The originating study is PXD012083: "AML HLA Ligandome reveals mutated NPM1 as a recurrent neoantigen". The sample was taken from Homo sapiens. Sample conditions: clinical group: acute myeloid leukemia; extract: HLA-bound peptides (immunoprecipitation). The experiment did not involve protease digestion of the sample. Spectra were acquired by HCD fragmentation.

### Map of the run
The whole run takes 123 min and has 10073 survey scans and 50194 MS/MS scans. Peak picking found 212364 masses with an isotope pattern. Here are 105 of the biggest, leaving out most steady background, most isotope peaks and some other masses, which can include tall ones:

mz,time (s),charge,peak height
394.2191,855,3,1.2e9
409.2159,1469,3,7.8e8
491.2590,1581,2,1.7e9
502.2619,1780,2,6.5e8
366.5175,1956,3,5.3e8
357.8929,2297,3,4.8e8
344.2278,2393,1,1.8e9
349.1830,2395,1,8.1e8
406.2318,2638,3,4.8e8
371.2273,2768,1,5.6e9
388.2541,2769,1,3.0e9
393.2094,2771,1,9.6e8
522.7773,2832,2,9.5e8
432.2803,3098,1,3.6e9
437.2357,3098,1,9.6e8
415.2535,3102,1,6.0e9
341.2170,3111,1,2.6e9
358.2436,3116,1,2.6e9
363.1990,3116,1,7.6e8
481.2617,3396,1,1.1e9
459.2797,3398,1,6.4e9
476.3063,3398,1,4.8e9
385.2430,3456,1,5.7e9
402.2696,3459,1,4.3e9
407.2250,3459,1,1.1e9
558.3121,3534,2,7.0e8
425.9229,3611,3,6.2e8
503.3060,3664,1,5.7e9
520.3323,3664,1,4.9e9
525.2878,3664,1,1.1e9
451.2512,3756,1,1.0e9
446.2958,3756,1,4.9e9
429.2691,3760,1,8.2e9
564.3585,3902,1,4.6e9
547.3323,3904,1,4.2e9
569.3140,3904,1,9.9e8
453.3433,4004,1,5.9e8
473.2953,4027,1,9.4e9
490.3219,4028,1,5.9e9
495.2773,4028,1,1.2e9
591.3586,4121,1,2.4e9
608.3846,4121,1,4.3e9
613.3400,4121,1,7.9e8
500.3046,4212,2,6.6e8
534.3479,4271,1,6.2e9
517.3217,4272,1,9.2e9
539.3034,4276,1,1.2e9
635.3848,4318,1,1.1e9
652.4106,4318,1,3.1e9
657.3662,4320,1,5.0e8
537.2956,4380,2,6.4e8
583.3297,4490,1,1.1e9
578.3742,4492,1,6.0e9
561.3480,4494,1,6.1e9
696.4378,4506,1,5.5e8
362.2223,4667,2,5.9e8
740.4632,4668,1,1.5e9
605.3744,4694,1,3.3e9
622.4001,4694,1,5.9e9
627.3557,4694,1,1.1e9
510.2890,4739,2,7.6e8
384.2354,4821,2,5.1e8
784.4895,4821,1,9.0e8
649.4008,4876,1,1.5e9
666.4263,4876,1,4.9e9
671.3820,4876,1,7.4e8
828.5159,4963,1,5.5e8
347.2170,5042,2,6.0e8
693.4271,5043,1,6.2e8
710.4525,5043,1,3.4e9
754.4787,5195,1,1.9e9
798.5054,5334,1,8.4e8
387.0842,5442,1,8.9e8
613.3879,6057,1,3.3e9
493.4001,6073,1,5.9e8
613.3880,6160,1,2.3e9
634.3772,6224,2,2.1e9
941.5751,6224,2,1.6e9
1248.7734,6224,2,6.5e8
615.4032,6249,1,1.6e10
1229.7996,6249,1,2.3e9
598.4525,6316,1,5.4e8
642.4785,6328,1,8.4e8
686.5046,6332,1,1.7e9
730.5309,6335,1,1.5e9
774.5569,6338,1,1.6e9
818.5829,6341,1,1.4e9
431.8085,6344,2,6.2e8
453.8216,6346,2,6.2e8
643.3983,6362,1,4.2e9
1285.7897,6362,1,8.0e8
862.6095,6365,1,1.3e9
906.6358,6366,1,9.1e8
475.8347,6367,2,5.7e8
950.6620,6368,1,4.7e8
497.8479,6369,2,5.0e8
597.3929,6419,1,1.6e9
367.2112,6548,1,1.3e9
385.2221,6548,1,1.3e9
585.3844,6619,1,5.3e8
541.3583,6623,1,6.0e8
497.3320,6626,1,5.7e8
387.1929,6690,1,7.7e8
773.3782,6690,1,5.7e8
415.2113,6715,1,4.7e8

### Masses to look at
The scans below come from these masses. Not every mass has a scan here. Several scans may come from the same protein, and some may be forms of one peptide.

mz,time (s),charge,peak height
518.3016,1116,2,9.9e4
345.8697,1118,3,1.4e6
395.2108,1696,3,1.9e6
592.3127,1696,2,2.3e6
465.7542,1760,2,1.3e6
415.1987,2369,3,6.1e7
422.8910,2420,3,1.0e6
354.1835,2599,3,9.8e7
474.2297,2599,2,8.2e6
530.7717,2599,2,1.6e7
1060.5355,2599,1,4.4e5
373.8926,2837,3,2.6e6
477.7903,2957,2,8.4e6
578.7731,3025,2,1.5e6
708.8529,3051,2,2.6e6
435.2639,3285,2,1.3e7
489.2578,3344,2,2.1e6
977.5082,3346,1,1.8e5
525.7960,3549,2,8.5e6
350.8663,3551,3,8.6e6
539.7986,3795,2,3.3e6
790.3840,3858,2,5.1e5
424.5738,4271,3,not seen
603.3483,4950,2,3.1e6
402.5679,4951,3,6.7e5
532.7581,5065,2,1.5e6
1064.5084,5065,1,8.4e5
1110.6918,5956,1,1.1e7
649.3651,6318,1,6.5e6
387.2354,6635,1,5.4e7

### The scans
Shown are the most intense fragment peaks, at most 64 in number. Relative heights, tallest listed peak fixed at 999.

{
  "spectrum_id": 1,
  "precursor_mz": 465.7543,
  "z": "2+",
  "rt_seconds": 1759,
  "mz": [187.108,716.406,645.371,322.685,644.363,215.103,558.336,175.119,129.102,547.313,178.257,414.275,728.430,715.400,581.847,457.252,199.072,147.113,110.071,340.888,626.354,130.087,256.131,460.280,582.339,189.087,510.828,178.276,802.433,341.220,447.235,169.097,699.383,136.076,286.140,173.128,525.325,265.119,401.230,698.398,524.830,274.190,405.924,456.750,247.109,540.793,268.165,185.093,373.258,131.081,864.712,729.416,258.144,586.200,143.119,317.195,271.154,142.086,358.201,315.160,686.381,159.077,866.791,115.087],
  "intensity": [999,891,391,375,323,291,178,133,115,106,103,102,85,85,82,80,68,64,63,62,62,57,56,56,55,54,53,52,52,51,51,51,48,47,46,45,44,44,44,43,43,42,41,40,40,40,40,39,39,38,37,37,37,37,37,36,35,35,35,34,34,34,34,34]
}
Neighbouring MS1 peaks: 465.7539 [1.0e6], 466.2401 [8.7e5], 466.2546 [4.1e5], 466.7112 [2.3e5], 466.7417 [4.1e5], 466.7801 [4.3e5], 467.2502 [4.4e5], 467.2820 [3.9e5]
Peak assignments: 131.081 int. AS-28 | 159.077 int. AS | 175.119 y1 | 187.108 a2 | 215.103 b2 | 258.144 a3 | 274.190 y2 | 286.140 b3 | 373.258 y3 | 456.750 prec-18^2+ | 558.336 y5 | 645.371 y6 | 698.398 y7-18 | 699.383 y7-17 | 716.406 y7
Call: DVASGQVVR
Certainty: 0.98
Probable second peptide in the scan: ESAPSALEK [z=2] - 147.113 y1 | 460.280 y4 | 547.313 y5 | 644.363 y6 | 715.400 y7 | 802.433 y8

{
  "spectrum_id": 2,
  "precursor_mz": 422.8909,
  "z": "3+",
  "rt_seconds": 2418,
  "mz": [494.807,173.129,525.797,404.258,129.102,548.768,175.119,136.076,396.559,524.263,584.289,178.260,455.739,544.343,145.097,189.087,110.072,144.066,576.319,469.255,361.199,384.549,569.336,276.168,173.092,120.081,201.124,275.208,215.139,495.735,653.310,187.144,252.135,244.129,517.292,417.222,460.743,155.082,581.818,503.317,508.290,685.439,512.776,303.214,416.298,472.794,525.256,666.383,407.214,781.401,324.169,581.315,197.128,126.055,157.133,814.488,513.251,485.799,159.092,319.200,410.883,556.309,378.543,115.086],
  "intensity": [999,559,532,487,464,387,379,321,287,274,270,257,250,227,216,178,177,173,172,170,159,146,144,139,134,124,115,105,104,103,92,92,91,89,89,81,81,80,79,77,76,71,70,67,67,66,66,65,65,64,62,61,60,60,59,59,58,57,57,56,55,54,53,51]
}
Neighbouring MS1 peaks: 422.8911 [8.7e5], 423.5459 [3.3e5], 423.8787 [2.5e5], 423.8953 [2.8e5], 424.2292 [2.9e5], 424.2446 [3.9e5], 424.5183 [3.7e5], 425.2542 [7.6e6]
Peak assignments: 136.076 immonium Y | 159.092 immonium W | 175.119 y1 | 189.087 a2 | 361.199 y2 | 384.549 y8^3+ | 460.743 y6-17^2+ | 469.255 y6^2+ | 524.263 y3 | 525.797 y7^2+ | 576.319 y8^2+ | 653.310 y4 | 781.401 y5
Call: DTIRKEYWR
Certainty: 0.99

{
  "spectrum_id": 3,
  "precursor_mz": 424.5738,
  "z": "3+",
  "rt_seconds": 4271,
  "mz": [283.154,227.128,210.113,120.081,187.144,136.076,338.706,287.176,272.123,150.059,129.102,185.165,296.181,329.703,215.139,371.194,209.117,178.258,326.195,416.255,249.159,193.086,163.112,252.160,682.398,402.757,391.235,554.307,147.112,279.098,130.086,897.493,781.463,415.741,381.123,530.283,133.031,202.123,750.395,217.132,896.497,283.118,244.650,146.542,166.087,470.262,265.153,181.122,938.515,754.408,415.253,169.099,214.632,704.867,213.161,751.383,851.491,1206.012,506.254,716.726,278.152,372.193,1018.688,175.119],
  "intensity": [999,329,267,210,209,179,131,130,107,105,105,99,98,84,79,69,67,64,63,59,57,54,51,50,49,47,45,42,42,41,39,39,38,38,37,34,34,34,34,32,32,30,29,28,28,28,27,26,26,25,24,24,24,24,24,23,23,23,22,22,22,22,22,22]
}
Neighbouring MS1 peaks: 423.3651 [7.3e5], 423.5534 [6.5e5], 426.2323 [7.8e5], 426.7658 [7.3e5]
Peak assignments: 129.102 y1-18 | 130.086 y1-17 | 136.076 immonium Y | 147.112 y1 | 185.165 a2 | 213.161 b2 | 278.152 y2 | 391.235 y3 | 530.283 y8^2+ | 554.307 y4 | 682.398 y5 | 781.463 y6 | 896.497 y7
Call: VIYDVKYLMK
Certainty: 0.90

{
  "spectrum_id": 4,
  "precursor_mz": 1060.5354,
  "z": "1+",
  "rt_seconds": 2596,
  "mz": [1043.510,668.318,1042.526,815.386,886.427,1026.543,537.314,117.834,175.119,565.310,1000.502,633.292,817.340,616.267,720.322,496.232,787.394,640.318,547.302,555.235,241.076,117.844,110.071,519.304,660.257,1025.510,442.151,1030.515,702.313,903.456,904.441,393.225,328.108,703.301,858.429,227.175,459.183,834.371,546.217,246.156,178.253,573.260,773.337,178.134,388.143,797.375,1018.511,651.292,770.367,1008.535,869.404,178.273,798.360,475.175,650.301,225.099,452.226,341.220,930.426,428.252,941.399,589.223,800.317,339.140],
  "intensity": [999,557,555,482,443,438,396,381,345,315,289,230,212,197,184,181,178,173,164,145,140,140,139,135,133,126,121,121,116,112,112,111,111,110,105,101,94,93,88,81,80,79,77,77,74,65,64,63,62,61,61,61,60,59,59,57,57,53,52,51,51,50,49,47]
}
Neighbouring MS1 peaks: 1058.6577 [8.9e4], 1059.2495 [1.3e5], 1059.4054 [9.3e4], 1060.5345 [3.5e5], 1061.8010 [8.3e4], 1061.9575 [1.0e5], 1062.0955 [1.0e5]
Peak assignments: 110.071 immonium H | 175.119 y1 | 225.099 int. SH | 227.175 b2 | 241.076 int. HC | 246.156 y2 | 328.108 int. SHC | 339.140 int. NSH | 341.220 b3 | 388.143 int. HCF | 393.225 y3 | 428.252 b4 | 442.151 int. NSHC | 452.226 int. LNSH | 459.183 int. HCFA | 475.175 int. SHCF | 496.232 y4 | 537.314 a5 | 547.302 b5-18 | 565.310 b5 | 616.267 y5-17 | 633.292 y5 | 650.301 b6-18 | 651.292 b6-17 | 668.318 b6 | 702.313 y6-18 | 703.301 y6-17 | 720.322 y6 | 787.394 a7 | 797.375 b7-18 | 798.360 b7-17 | 815.386 b7 | 817.340 y7-17 | 834.371 y7 | 858.429 a8 | 869.404 b8-17 | 886.427 b8 | 930.426 y8-17 | 1042.526 prec-18 | 1043.510 prec-17
Call: ILNSHCFAR
Certainty: 0.99

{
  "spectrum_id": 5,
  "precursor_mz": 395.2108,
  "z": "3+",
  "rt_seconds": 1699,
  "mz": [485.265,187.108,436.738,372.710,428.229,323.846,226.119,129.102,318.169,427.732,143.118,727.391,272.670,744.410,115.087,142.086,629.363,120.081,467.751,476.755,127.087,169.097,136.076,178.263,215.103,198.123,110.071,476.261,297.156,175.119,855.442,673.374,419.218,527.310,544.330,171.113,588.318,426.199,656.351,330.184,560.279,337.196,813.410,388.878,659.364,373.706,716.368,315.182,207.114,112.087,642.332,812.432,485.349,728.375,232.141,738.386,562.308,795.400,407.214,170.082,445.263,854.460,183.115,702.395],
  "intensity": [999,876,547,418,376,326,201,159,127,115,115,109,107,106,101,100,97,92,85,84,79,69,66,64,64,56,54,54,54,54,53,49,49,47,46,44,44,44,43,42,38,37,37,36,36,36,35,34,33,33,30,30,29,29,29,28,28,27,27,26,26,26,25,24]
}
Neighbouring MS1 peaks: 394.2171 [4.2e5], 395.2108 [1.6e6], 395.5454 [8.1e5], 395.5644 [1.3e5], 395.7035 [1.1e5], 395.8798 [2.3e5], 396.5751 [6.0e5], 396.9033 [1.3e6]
Peak assignments: 112.087 immonium R-17 | 175.119 y1 | 187.108 a2 | 198.123 int. PQ-28 | 215.103 b2 | 226.119 int. PQ | 232.141 y2 | 272.670 y5^2+ | 297.156 int. PQA | 323.846 y9^3+ | 372.710 y7^2+ | 426.199 int. PQAE | 427.732 y8-18^2+ | 436.738 y8^2+ | 445.263 y4 | 476.261 y9-18^2+ | 485.265 y9^2+ | 527.310 y5-17 | 544.330 y5 | 656.351 y6-17 | 673.374 y6 | 727.391 y7-17 | 744.410 y7 | 854.460 y8-18 | 855.442 y8-17
Call: DVPQAEVGRGR
Certainty: 0.99

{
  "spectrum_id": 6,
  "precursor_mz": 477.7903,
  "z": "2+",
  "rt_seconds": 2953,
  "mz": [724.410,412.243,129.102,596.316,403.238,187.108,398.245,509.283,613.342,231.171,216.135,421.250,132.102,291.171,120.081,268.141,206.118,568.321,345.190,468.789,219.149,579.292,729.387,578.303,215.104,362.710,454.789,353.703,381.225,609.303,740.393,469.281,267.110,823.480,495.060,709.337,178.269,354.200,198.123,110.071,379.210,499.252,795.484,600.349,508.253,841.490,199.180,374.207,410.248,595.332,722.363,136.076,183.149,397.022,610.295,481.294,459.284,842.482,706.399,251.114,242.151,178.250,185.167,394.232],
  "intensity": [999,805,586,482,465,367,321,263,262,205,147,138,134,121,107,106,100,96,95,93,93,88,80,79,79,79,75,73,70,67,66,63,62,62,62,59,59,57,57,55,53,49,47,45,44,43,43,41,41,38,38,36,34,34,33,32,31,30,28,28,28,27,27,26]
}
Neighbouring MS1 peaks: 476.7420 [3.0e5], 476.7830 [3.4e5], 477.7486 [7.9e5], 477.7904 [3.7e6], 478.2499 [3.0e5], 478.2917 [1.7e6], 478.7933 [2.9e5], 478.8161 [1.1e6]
Peak assignments: 132.102 y1 | 198.123 int. SK-18 | 216.135 int. SK | 231.171 y2 | 242.151 int. LQ | 251.114 b2-17 | 268.141 b2 | 353.703 b6-18^2+ | 354.200 b6-17^2+ | 362.710 b6^2+ | 381.225 b3 | 403.238 b7-18^2+ | 412.243 b7^2+ | 468.789 prec-18^2+ | 469.281 prec-17^2+ | 509.283 b4 | 568.321 a5 | 578.303 b5-18 | 579.292 b5-17 | 596.316 b5 | 706.399 b6-18 | 724.410 b6 | 795.484 a7 | 823.480 b7
Call: (-17.03)-QRLQSKVL
Certainty: 0.99

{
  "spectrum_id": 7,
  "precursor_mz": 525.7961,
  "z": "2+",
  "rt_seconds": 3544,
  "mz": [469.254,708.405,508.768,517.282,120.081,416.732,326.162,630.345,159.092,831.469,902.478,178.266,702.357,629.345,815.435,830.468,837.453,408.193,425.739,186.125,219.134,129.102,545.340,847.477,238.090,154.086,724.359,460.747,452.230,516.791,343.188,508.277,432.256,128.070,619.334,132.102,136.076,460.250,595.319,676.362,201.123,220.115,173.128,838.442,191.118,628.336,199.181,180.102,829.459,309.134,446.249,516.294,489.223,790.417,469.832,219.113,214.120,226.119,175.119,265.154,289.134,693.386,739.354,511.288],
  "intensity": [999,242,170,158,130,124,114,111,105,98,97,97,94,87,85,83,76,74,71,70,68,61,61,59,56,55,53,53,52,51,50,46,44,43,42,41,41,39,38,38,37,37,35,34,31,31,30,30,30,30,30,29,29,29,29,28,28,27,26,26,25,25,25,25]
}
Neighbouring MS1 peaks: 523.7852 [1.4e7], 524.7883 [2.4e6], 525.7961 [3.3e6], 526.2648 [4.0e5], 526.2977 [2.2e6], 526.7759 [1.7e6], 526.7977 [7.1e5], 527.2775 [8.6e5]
Peak assignments: 132.102 y1 | 136.076 immonium Y | 159.092 immonium W | 201.123 y2-18 | 219.134 y2 | 326.162 b2-17 | 343.188 b2 | 416.732 b6^2+ | 432.256 y4 | 460.250 b7^2+ | 489.223 b3-17 | 516.791 prec-18^2+ | 517.282 prec-17^2+ | 545.340 y5 | 619.334 b4 | 676.362 b5 | 708.405 y6 | 815.435 b6-17 | 847.477 y7-17
Call: WRYIGRSL
Certainty: 0.99

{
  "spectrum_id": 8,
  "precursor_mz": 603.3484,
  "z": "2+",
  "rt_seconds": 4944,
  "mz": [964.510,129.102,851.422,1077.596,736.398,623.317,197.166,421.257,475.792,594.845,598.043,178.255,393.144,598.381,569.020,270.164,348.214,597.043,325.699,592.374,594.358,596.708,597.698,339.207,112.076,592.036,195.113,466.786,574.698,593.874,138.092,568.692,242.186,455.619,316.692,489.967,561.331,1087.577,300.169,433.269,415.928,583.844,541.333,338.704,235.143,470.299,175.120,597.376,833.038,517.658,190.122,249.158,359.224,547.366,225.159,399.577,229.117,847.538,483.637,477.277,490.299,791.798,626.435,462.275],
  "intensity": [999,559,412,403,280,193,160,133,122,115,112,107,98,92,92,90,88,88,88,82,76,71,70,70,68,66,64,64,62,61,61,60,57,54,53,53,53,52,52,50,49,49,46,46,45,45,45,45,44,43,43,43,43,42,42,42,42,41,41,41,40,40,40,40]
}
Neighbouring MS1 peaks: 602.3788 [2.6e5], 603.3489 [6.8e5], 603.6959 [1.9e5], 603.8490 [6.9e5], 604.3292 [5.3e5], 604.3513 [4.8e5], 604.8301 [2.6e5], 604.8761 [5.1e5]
Peak assignments: 175.120 y1 | 225.159 b2-17 | 229.117 int. ID | 242.186 b2 | 421.257 y3 | 470.299 b4 | 623.317 y5 | 736.398 y6 | 851.422 y7 | 964.510 y8 | 1077.596 y9
Call: KIIDISDVFR
Certainty: 0.99

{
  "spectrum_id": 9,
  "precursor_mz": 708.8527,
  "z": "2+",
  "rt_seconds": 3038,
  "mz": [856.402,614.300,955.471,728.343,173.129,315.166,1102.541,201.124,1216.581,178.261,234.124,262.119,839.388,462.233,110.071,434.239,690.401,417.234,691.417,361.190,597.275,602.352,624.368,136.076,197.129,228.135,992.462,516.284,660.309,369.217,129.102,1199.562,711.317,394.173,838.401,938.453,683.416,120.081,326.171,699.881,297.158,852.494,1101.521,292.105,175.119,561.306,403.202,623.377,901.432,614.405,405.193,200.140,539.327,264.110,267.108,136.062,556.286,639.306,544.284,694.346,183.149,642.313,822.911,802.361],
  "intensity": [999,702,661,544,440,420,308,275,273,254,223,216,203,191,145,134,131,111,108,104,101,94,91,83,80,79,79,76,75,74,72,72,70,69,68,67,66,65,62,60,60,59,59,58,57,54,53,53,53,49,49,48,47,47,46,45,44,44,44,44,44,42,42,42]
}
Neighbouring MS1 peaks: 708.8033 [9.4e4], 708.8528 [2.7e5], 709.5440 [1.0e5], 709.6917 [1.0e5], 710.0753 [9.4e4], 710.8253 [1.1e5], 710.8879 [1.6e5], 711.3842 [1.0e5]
Peak assignments: 120.081 immonium F | 173.129 a2 | 175.119 y1 | 200.140 int. IN-28 | 201.124 b2 | 228.135 int. IN | 234.124 int. NF-28 | 262.119 int. NF | 297.158 b3-18 | 315.166 b3 | 403.202 y3 | 434.239 a4 | 462.233 b4 | 561.306 b5 | 597.275 y5-17 | 614.300 y5 | 711.317 y6-17 | 728.343 y6 | 856.402 y7 | 955.471 y8 | 1102.541 y9 | 1199.562 y10-17 | 1216.581 y10
Call: SINFVQNPNNNR
Certainty: 0.99

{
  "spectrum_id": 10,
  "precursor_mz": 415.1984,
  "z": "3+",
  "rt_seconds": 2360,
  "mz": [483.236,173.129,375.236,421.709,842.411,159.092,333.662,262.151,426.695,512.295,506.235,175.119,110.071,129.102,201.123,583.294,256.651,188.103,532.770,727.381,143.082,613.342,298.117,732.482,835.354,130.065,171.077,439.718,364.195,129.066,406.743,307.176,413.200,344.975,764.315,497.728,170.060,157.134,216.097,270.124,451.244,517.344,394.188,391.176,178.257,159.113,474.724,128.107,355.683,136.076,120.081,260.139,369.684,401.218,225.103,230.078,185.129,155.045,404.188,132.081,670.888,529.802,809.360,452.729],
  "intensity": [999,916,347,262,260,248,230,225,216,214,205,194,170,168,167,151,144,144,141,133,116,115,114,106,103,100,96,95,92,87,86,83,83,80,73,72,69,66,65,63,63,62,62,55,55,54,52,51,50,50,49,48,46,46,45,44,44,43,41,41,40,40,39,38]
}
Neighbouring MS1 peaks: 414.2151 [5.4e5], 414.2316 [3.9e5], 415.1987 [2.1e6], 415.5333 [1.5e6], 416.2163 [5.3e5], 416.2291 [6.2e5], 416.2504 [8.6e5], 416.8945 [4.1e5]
Peak assignments: -
Call: no confident match

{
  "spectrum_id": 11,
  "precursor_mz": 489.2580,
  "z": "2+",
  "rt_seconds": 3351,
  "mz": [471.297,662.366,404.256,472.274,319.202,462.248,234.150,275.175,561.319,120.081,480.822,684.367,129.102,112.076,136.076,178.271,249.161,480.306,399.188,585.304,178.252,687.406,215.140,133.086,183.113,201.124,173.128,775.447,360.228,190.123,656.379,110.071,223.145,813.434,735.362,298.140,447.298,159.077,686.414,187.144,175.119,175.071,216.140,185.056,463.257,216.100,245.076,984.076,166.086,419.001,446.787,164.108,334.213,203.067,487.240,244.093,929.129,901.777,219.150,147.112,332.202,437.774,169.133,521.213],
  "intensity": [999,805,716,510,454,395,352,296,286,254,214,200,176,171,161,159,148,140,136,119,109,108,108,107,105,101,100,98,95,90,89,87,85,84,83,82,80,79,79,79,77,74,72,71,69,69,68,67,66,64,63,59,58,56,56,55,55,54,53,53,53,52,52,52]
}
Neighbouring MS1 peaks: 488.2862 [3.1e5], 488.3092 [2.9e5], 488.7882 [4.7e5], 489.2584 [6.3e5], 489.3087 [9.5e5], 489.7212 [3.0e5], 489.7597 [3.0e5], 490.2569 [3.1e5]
Peak assignments: 175.071 a2 | 175.119 y1 | 185.056 b2-18 | 203.067 b2 | 298.140 b3-18 | 399.188 b4-18 | 462.248 y4 | 561.319 y5 | 662.366 y6 | 775.447 y7
Call: DSITVGMVR
Certainty: 0.99

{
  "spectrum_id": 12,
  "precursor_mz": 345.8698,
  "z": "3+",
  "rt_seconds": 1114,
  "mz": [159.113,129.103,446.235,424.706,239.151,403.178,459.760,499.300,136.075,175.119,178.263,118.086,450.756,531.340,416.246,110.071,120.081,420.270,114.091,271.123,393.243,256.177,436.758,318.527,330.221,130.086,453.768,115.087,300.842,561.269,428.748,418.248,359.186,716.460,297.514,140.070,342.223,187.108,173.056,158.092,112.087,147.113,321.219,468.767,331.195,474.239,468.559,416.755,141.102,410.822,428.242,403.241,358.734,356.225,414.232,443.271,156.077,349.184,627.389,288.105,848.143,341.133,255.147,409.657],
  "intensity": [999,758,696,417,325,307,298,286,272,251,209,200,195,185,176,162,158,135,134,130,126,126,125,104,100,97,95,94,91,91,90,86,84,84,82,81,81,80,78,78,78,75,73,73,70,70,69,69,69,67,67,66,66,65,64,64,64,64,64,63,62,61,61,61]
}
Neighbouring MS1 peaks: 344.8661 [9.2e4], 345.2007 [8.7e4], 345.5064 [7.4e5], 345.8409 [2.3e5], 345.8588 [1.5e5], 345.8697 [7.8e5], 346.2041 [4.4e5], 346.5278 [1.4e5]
Peak assignments: 112.087 immonium R-17 | 118.086 y1 | 120.081 b2-17^2+ | 187.108 y2-18 | 239.151 b2-17 | 256.177 b2 | 321.219 b5-18^2+ | 330.221 b5^2+ | 358.734 b6^2+ | 403.241 b3 | 416.246 b7^2+ | 450.756 b8-18^2+ | 459.760 b8^2+ | 468.767 y8^2+ | 531.340 b4 | 716.460 b6
Call: VRFKKGDSV
Certainty: 0.99

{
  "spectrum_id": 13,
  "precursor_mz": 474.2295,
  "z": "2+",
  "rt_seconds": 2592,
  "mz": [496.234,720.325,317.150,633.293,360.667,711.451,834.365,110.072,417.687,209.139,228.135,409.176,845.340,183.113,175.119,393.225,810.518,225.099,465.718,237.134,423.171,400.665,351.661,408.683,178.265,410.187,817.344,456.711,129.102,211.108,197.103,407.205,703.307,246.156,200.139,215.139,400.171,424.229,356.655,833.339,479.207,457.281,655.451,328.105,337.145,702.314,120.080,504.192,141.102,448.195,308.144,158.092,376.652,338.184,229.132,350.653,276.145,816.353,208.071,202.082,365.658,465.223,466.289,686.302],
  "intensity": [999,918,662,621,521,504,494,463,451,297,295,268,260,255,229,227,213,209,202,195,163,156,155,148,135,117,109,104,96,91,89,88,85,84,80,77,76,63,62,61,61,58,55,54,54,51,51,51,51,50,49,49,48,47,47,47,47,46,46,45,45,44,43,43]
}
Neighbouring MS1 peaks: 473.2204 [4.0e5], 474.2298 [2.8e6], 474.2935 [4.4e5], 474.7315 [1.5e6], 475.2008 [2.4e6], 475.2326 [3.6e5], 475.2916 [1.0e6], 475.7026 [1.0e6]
Compared with scan 4, this peptide measures about 113.08 Da lighter. The peaks in common include that scan's y1, y2, y3, y4, y5, y6 and y7. Shifted by that mass: scan 4's b3 to 228.135 (b2 here).
Peak assignments: 110.072 immonium H | 120.080 immonium F | 158.092 y1-17 | 175.119 y1 | 197.103 int. SH-28 | 200.139 a2 | 202.082 int. NS | 211.108 b2-17 | 225.099 int. SH | 228.135 b2 | 229.132 y2-17 | 246.156 y2 | 317.150 y5^2+ | 328.105 int. SHC | 360.667 y6^2+ | 393.225 y3 | 408.683 y7-18^2+ | 409.176 y7-17^2+ | 417.687 y7^2+ | 465.223 prec-18^2+ | 465.718 prec-17^2+ | 479.207 y4-17 | 496.234 y4 | 633.293 y5 | 720.325 y6 | 816.353 y7-18 | 817.344 y7-17 | 834.365 y7
Call: LNSHCFAR
Certainty: 0.99

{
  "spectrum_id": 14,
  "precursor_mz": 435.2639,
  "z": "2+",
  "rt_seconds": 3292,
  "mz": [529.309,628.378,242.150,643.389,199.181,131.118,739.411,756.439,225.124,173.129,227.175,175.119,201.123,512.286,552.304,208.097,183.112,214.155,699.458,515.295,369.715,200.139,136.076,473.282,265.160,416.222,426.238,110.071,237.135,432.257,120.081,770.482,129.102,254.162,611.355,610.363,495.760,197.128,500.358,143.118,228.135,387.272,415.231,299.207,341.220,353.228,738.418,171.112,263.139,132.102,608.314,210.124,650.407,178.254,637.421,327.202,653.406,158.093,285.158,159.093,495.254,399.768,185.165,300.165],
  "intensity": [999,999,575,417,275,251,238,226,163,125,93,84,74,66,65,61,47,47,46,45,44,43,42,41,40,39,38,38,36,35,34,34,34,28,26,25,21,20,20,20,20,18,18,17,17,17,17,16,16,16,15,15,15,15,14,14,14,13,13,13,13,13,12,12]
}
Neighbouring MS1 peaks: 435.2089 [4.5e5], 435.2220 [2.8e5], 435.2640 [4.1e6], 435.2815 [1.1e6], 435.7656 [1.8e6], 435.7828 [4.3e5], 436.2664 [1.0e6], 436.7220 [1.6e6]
Peak assignments: 132.102 y1 | 171.112 y2-18 | 197.128 int. VP | 200.139 int. QV-28 | 214.155 a2 | 225.124 b2-17 | 228.135 int. QV | 242.150 b2 | 254.162 int. PR | 265.160 y5^2+ | 341.220 b3 | 353.228 int. VPR | 369.715 b7^2+ | 415.231 y4-17 | 432.257 y4 | 512.286 y5-17 | 529.309 y5 | 610.363 y6-18 | 611.355 y6-17 | 628.378 y6 | 738.418 b7 | 739.411 y7-17 | 756.439 y7
Call: LQVPRSGL
Certainty: 0.65
Competing matches: LQVPSAVR (0.30)

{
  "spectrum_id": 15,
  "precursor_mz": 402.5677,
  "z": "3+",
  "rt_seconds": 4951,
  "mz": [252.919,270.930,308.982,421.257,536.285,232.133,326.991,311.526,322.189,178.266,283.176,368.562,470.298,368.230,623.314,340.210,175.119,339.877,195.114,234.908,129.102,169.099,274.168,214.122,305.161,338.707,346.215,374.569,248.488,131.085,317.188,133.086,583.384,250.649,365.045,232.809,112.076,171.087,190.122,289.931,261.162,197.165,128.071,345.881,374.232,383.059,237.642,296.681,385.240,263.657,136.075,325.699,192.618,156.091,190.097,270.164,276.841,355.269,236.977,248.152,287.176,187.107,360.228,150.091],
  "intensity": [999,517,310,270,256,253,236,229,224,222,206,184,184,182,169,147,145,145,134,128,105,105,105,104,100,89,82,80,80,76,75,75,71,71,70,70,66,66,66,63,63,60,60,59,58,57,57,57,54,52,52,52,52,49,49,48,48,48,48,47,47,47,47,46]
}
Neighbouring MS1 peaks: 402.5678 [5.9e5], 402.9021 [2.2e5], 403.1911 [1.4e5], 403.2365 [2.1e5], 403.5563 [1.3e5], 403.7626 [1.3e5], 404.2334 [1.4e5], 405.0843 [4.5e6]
The same neutral mass as scan 8, in a different charge state and at about the same time. The peaks in common include that scan's b4, y1, y3 and y5.
Peak assignments: 175.119 y1 | 305.161 y2-17 | 322.189 y2 | 355.269 b3 | 421.257 y3 | 470.298 b4 | 536.285 y4 | 583.384 b5 | 623.314 y5
Call: KIIDISDVFR
Certainty: 0.99

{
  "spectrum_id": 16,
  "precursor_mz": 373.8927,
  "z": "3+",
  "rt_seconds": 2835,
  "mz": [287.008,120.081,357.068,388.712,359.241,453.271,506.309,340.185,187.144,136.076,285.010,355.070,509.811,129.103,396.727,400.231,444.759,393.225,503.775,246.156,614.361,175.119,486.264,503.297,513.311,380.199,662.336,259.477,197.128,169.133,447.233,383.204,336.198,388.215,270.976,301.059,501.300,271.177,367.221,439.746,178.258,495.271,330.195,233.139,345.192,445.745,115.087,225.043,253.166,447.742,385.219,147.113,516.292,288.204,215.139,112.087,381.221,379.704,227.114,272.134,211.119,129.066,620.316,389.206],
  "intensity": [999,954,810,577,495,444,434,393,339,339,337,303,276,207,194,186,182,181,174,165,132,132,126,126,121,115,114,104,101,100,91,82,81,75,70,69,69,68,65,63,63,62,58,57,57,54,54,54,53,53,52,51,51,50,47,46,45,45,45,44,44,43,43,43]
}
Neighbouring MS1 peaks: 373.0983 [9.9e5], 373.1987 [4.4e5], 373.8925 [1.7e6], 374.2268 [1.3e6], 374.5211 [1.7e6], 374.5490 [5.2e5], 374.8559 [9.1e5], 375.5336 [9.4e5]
Peak assignments: 112.087 immonium R-17 | 120.081 immonium F | 187.144 a2 | 197.128 b2-18 | 215.139 b2 | 271.177 y2-17 | 288.204 y2 | 359.241 y3 | 381.221 b6^2+ | 385.219 int. IRD | 400.231 int. RDK | 444.759 y7-17^2+ | 453.271 y7^2+ | 486.264 b4 | 501.300 y8-17^2+ | 506.309 y4 | 509.811 y8^2+ | 614.361 b5
Call: TIRDKFARL
Certainty: 0.99

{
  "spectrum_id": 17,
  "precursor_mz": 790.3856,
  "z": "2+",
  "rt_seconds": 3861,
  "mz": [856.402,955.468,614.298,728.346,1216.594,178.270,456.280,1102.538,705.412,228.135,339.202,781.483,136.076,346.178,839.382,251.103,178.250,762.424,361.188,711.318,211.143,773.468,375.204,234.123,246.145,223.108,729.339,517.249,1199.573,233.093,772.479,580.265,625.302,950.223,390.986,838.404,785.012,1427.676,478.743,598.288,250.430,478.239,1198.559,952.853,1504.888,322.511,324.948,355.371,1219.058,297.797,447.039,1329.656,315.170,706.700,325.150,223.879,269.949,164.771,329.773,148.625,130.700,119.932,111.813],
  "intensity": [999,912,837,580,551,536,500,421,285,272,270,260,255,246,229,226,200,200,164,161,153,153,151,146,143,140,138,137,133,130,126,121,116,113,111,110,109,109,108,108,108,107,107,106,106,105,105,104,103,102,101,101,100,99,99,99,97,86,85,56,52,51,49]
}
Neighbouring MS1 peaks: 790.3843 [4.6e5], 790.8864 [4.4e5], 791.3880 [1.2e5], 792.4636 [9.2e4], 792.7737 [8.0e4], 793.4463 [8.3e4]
Against scan 9, this peptide measures about 163.07 Da heavier. Recurring here: scan 9's y5, y6, y7, y8, y9 and y10. Shifted by that mass: that scan's b3 to 478.239 (b4 here), b4 to 625.302 (b5 here).
Peak assignments: 136.076 immonium Y | 223.108 a2 | 228.135 int. IN | 233.093 b2-18 | 251.103 b2 | 346.178 b3-18 | 361.188 int. NFV | 375.204 int. INF | 478.239 b4 | 517.249 y4 | 614.298 y5 | 625.302 b5 | 711.318 y6-17 | 728.346 y6 | 839.382 y7-17 | 856.402 y7 | 955.468 y8 | 1102.538 y9 | 1199.573 y10-17 | 1216.594 y10 | 1329.656 y11
Call: YSINFVQNPNNNR
Certainty: 0.99

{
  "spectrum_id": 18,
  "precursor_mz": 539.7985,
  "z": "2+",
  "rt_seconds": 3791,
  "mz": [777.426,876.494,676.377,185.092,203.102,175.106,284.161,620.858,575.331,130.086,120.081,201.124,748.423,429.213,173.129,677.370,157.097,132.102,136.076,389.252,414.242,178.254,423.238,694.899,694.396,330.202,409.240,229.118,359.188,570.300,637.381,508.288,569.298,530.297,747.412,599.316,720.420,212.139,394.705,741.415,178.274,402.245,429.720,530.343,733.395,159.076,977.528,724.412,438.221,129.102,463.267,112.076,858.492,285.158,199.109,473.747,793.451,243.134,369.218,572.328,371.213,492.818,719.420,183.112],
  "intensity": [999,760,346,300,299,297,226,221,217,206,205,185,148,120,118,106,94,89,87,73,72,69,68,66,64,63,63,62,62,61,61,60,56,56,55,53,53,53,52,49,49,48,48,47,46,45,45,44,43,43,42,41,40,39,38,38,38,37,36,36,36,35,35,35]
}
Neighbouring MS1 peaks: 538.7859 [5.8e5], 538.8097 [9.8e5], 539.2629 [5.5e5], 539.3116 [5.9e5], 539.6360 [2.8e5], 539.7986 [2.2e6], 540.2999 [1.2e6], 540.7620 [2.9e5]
Peak assignments: 173.129 int. TV-28 | 175.106 a2 | 183.112 int. TV-18 | 185.092 b2-18 | 201.124 int. TV | 203.102 b2 | 284.161 b3-18 | 389.252 y3 | 575.331 y4 | 676.377 y5 | 777.426 y6 | 858.492 y7-18 | 876.494 y7
Call: TTVTTWTIR
Certainty: 0.99

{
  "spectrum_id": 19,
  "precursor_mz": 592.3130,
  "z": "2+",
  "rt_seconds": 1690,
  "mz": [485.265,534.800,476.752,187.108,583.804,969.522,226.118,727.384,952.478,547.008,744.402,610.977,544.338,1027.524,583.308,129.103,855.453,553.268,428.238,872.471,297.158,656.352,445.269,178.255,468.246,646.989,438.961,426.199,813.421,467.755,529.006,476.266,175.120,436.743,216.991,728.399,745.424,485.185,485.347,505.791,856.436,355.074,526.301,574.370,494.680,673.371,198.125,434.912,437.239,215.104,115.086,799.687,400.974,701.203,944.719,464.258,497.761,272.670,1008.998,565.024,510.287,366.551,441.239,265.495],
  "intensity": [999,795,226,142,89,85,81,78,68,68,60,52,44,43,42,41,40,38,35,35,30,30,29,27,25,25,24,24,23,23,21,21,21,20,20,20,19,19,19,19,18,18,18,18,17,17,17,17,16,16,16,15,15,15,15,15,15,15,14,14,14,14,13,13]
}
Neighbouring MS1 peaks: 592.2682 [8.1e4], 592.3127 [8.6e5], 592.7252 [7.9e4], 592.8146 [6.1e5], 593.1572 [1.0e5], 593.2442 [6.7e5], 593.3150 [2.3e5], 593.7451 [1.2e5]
Same neutral mass as scan 5, at another charge and at about the same time. Recurring here: scan 5's y1, y4, y5, y5^2+, y6, y7, y8^2+ and y9^2+.
Peak assignments: 175.120 y1 | 187.108 a2 | 198.125 int. PQ-28 | 215.104 b2 | 226.118 int. PQ | 272.670 y5^2+ | 297.158 int. PQA | 426.199 int. PQAE | 428.238 y4-17 | 436.743 y8^2+ | 445.269 y4 | 476.266 y9-18^2+ | 476.752 b9^2+ | 485.265 y9^2+ | 534.800 y10^2+ | 544.338 y5 | 583.308 prec-18^2+ | 583.804 prec-17^2+ | 656.352 y6-17 | 673.371 y6 | 727.384 y7-17 | 744.402 y7 | 855.453 y8-17 | 872.471 y8 | 952.478 b9 | 969.522 y9
Call: DVPQAEVGRGR
Certainty: 0.99

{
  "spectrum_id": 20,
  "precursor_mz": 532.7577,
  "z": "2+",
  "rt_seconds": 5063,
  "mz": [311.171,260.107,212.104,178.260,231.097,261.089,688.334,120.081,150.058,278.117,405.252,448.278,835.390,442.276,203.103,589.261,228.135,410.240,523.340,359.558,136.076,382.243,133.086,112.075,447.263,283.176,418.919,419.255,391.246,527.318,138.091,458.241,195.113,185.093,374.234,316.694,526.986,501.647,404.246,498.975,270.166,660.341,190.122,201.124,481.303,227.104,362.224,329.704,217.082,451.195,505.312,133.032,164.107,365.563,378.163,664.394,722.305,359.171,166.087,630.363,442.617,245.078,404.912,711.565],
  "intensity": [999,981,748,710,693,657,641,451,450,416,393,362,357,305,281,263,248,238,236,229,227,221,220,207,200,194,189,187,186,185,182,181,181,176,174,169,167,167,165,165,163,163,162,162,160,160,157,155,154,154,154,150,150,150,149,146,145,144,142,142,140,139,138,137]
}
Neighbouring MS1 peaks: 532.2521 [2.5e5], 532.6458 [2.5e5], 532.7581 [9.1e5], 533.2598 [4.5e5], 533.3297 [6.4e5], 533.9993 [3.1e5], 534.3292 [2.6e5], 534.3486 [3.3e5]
Peak assignments: 120.081 immonium F | 150.058 y1 | 203.103 a2 | 231.097 b2 | 260.107 y2-18 | 261.089 y2-17 | 278.117 y2 | 311.171 int. PNV | 359.171 int. FPN | 378.163 b3 | 410.240 int. PNVV | 458.241 y4-18 | 589.261 b5 | 688.334 b6
Call: TEFPNVVQM
Certainty: 0.99

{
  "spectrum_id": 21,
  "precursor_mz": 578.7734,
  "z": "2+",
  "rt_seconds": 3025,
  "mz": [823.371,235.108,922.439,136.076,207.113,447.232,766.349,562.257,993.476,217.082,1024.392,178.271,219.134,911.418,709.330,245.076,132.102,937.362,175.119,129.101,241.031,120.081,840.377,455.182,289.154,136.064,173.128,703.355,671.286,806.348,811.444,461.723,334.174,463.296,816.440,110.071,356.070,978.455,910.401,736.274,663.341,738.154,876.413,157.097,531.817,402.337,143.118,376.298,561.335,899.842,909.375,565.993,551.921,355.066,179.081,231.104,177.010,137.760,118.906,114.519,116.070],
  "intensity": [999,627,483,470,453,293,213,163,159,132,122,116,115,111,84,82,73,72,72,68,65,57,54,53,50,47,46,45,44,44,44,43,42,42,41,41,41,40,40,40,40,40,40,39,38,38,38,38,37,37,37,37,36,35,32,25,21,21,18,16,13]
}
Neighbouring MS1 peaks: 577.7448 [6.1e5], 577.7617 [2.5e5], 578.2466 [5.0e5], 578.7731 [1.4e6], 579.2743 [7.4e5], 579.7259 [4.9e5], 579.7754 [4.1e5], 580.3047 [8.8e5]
Peak assignments: 120.081 immonium F | 129.101 int. VG-28 | 136.076 immonium Y | 157.097 int. VG | 175.119 y1 | 207.113 a2 | 235.108 b2 | 334.174 b3 | 447.232 y4 | 461.723 y9^2+ | 562.257 y5 | 709.330 y6 | 766.349 y7 | 806.348 y8-17 | 823.371 y8 | 922.439 y9 | 993.476 y10
Call: YAVGGFDGTNR
Certainty: 0.99

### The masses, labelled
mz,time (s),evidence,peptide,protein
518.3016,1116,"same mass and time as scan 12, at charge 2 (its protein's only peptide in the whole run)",VRFKKGDSV,TJP2 (rests on one peptide)
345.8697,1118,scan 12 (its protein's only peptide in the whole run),VRFKKGDSV,TJP2 (rests on one peptide)
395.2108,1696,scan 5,DVPQAEVGRGR,EID2
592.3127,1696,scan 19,DVPQAEVGRGR,EID2
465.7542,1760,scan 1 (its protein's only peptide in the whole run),DVASGQVVR,WDR83 (rests on one peptide)
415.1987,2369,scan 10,no label,-
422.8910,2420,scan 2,DTIRKEYWR,FNTA
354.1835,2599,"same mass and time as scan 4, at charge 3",ILNSHCFAR,OAZ1
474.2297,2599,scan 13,LNSHCFAR,OAZ1
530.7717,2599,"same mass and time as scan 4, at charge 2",ILNSHCFAR,OAZ1
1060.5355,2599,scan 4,ILNSHCFAR,OAZ1
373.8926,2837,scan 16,TIRDKFARL,COG4
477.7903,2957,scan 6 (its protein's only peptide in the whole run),(-17.03)-QRLQSKVL,ETF1 (rests on one peptide)
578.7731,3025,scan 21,YAVGGFDGTNR,KEAP1
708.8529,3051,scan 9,SINFVQNPNNNR,TTC1
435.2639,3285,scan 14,LQVPRSGL (uncertain),"KEAP1, if the peptide is right"
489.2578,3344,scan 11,DSITVGMVR,DNMT3A
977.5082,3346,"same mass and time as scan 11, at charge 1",DSITVGMVR,DNMT3A
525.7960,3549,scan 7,WRYIGRSL,FNTA
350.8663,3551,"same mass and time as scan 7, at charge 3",WRYIGRSL,FNTA
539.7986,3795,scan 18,TTVTTWTIR,COG4
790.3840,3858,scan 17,YSINFVQNPNNNR,TTC1
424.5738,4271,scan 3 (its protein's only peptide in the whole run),VIYDVKYLMK,CNOT7 (rests on one peptide)
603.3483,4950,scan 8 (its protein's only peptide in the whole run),KIIDISDVFR,DARS2 (rests on one peptide)
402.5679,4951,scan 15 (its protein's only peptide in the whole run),KIIDISDVFR,DARS2 (rests on one peptide)
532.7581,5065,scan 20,TEFPNVVQM,RAP1GAP
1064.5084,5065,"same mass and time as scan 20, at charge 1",TEFPNVVQM,RAP1GAP
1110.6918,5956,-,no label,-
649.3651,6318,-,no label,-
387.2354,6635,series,"probably an ethoxylated polymer, in a series with steps of C2H4O",-

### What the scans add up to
- Scans 2 and 7: 2 peptides of Protein farnesyltransferase/geranylgeranyltransferase type-1 subunit alpha (FNTA, P49354). These scans cover residues 349-363 of its 379 residues.
- Scans 4 and 13: 2 peptides of Ornithine decarboxylase antizyme 1 (OAZ1, P54368). These scans cover residues 9-17 of its 228 residues.
- Scans 9 and 17: 2 peptides of Tetratricopeptide repeat protein 1 (TTC1, Q99614). These scans cover residues 280-292 of its 292 residues.
- Scans 16 and 18: 2 peptides of Conserved oligomeric Golgi complex subunit 4 (COG4, Q9H9E3). These scans cover residues 716-730 of its 785 residues.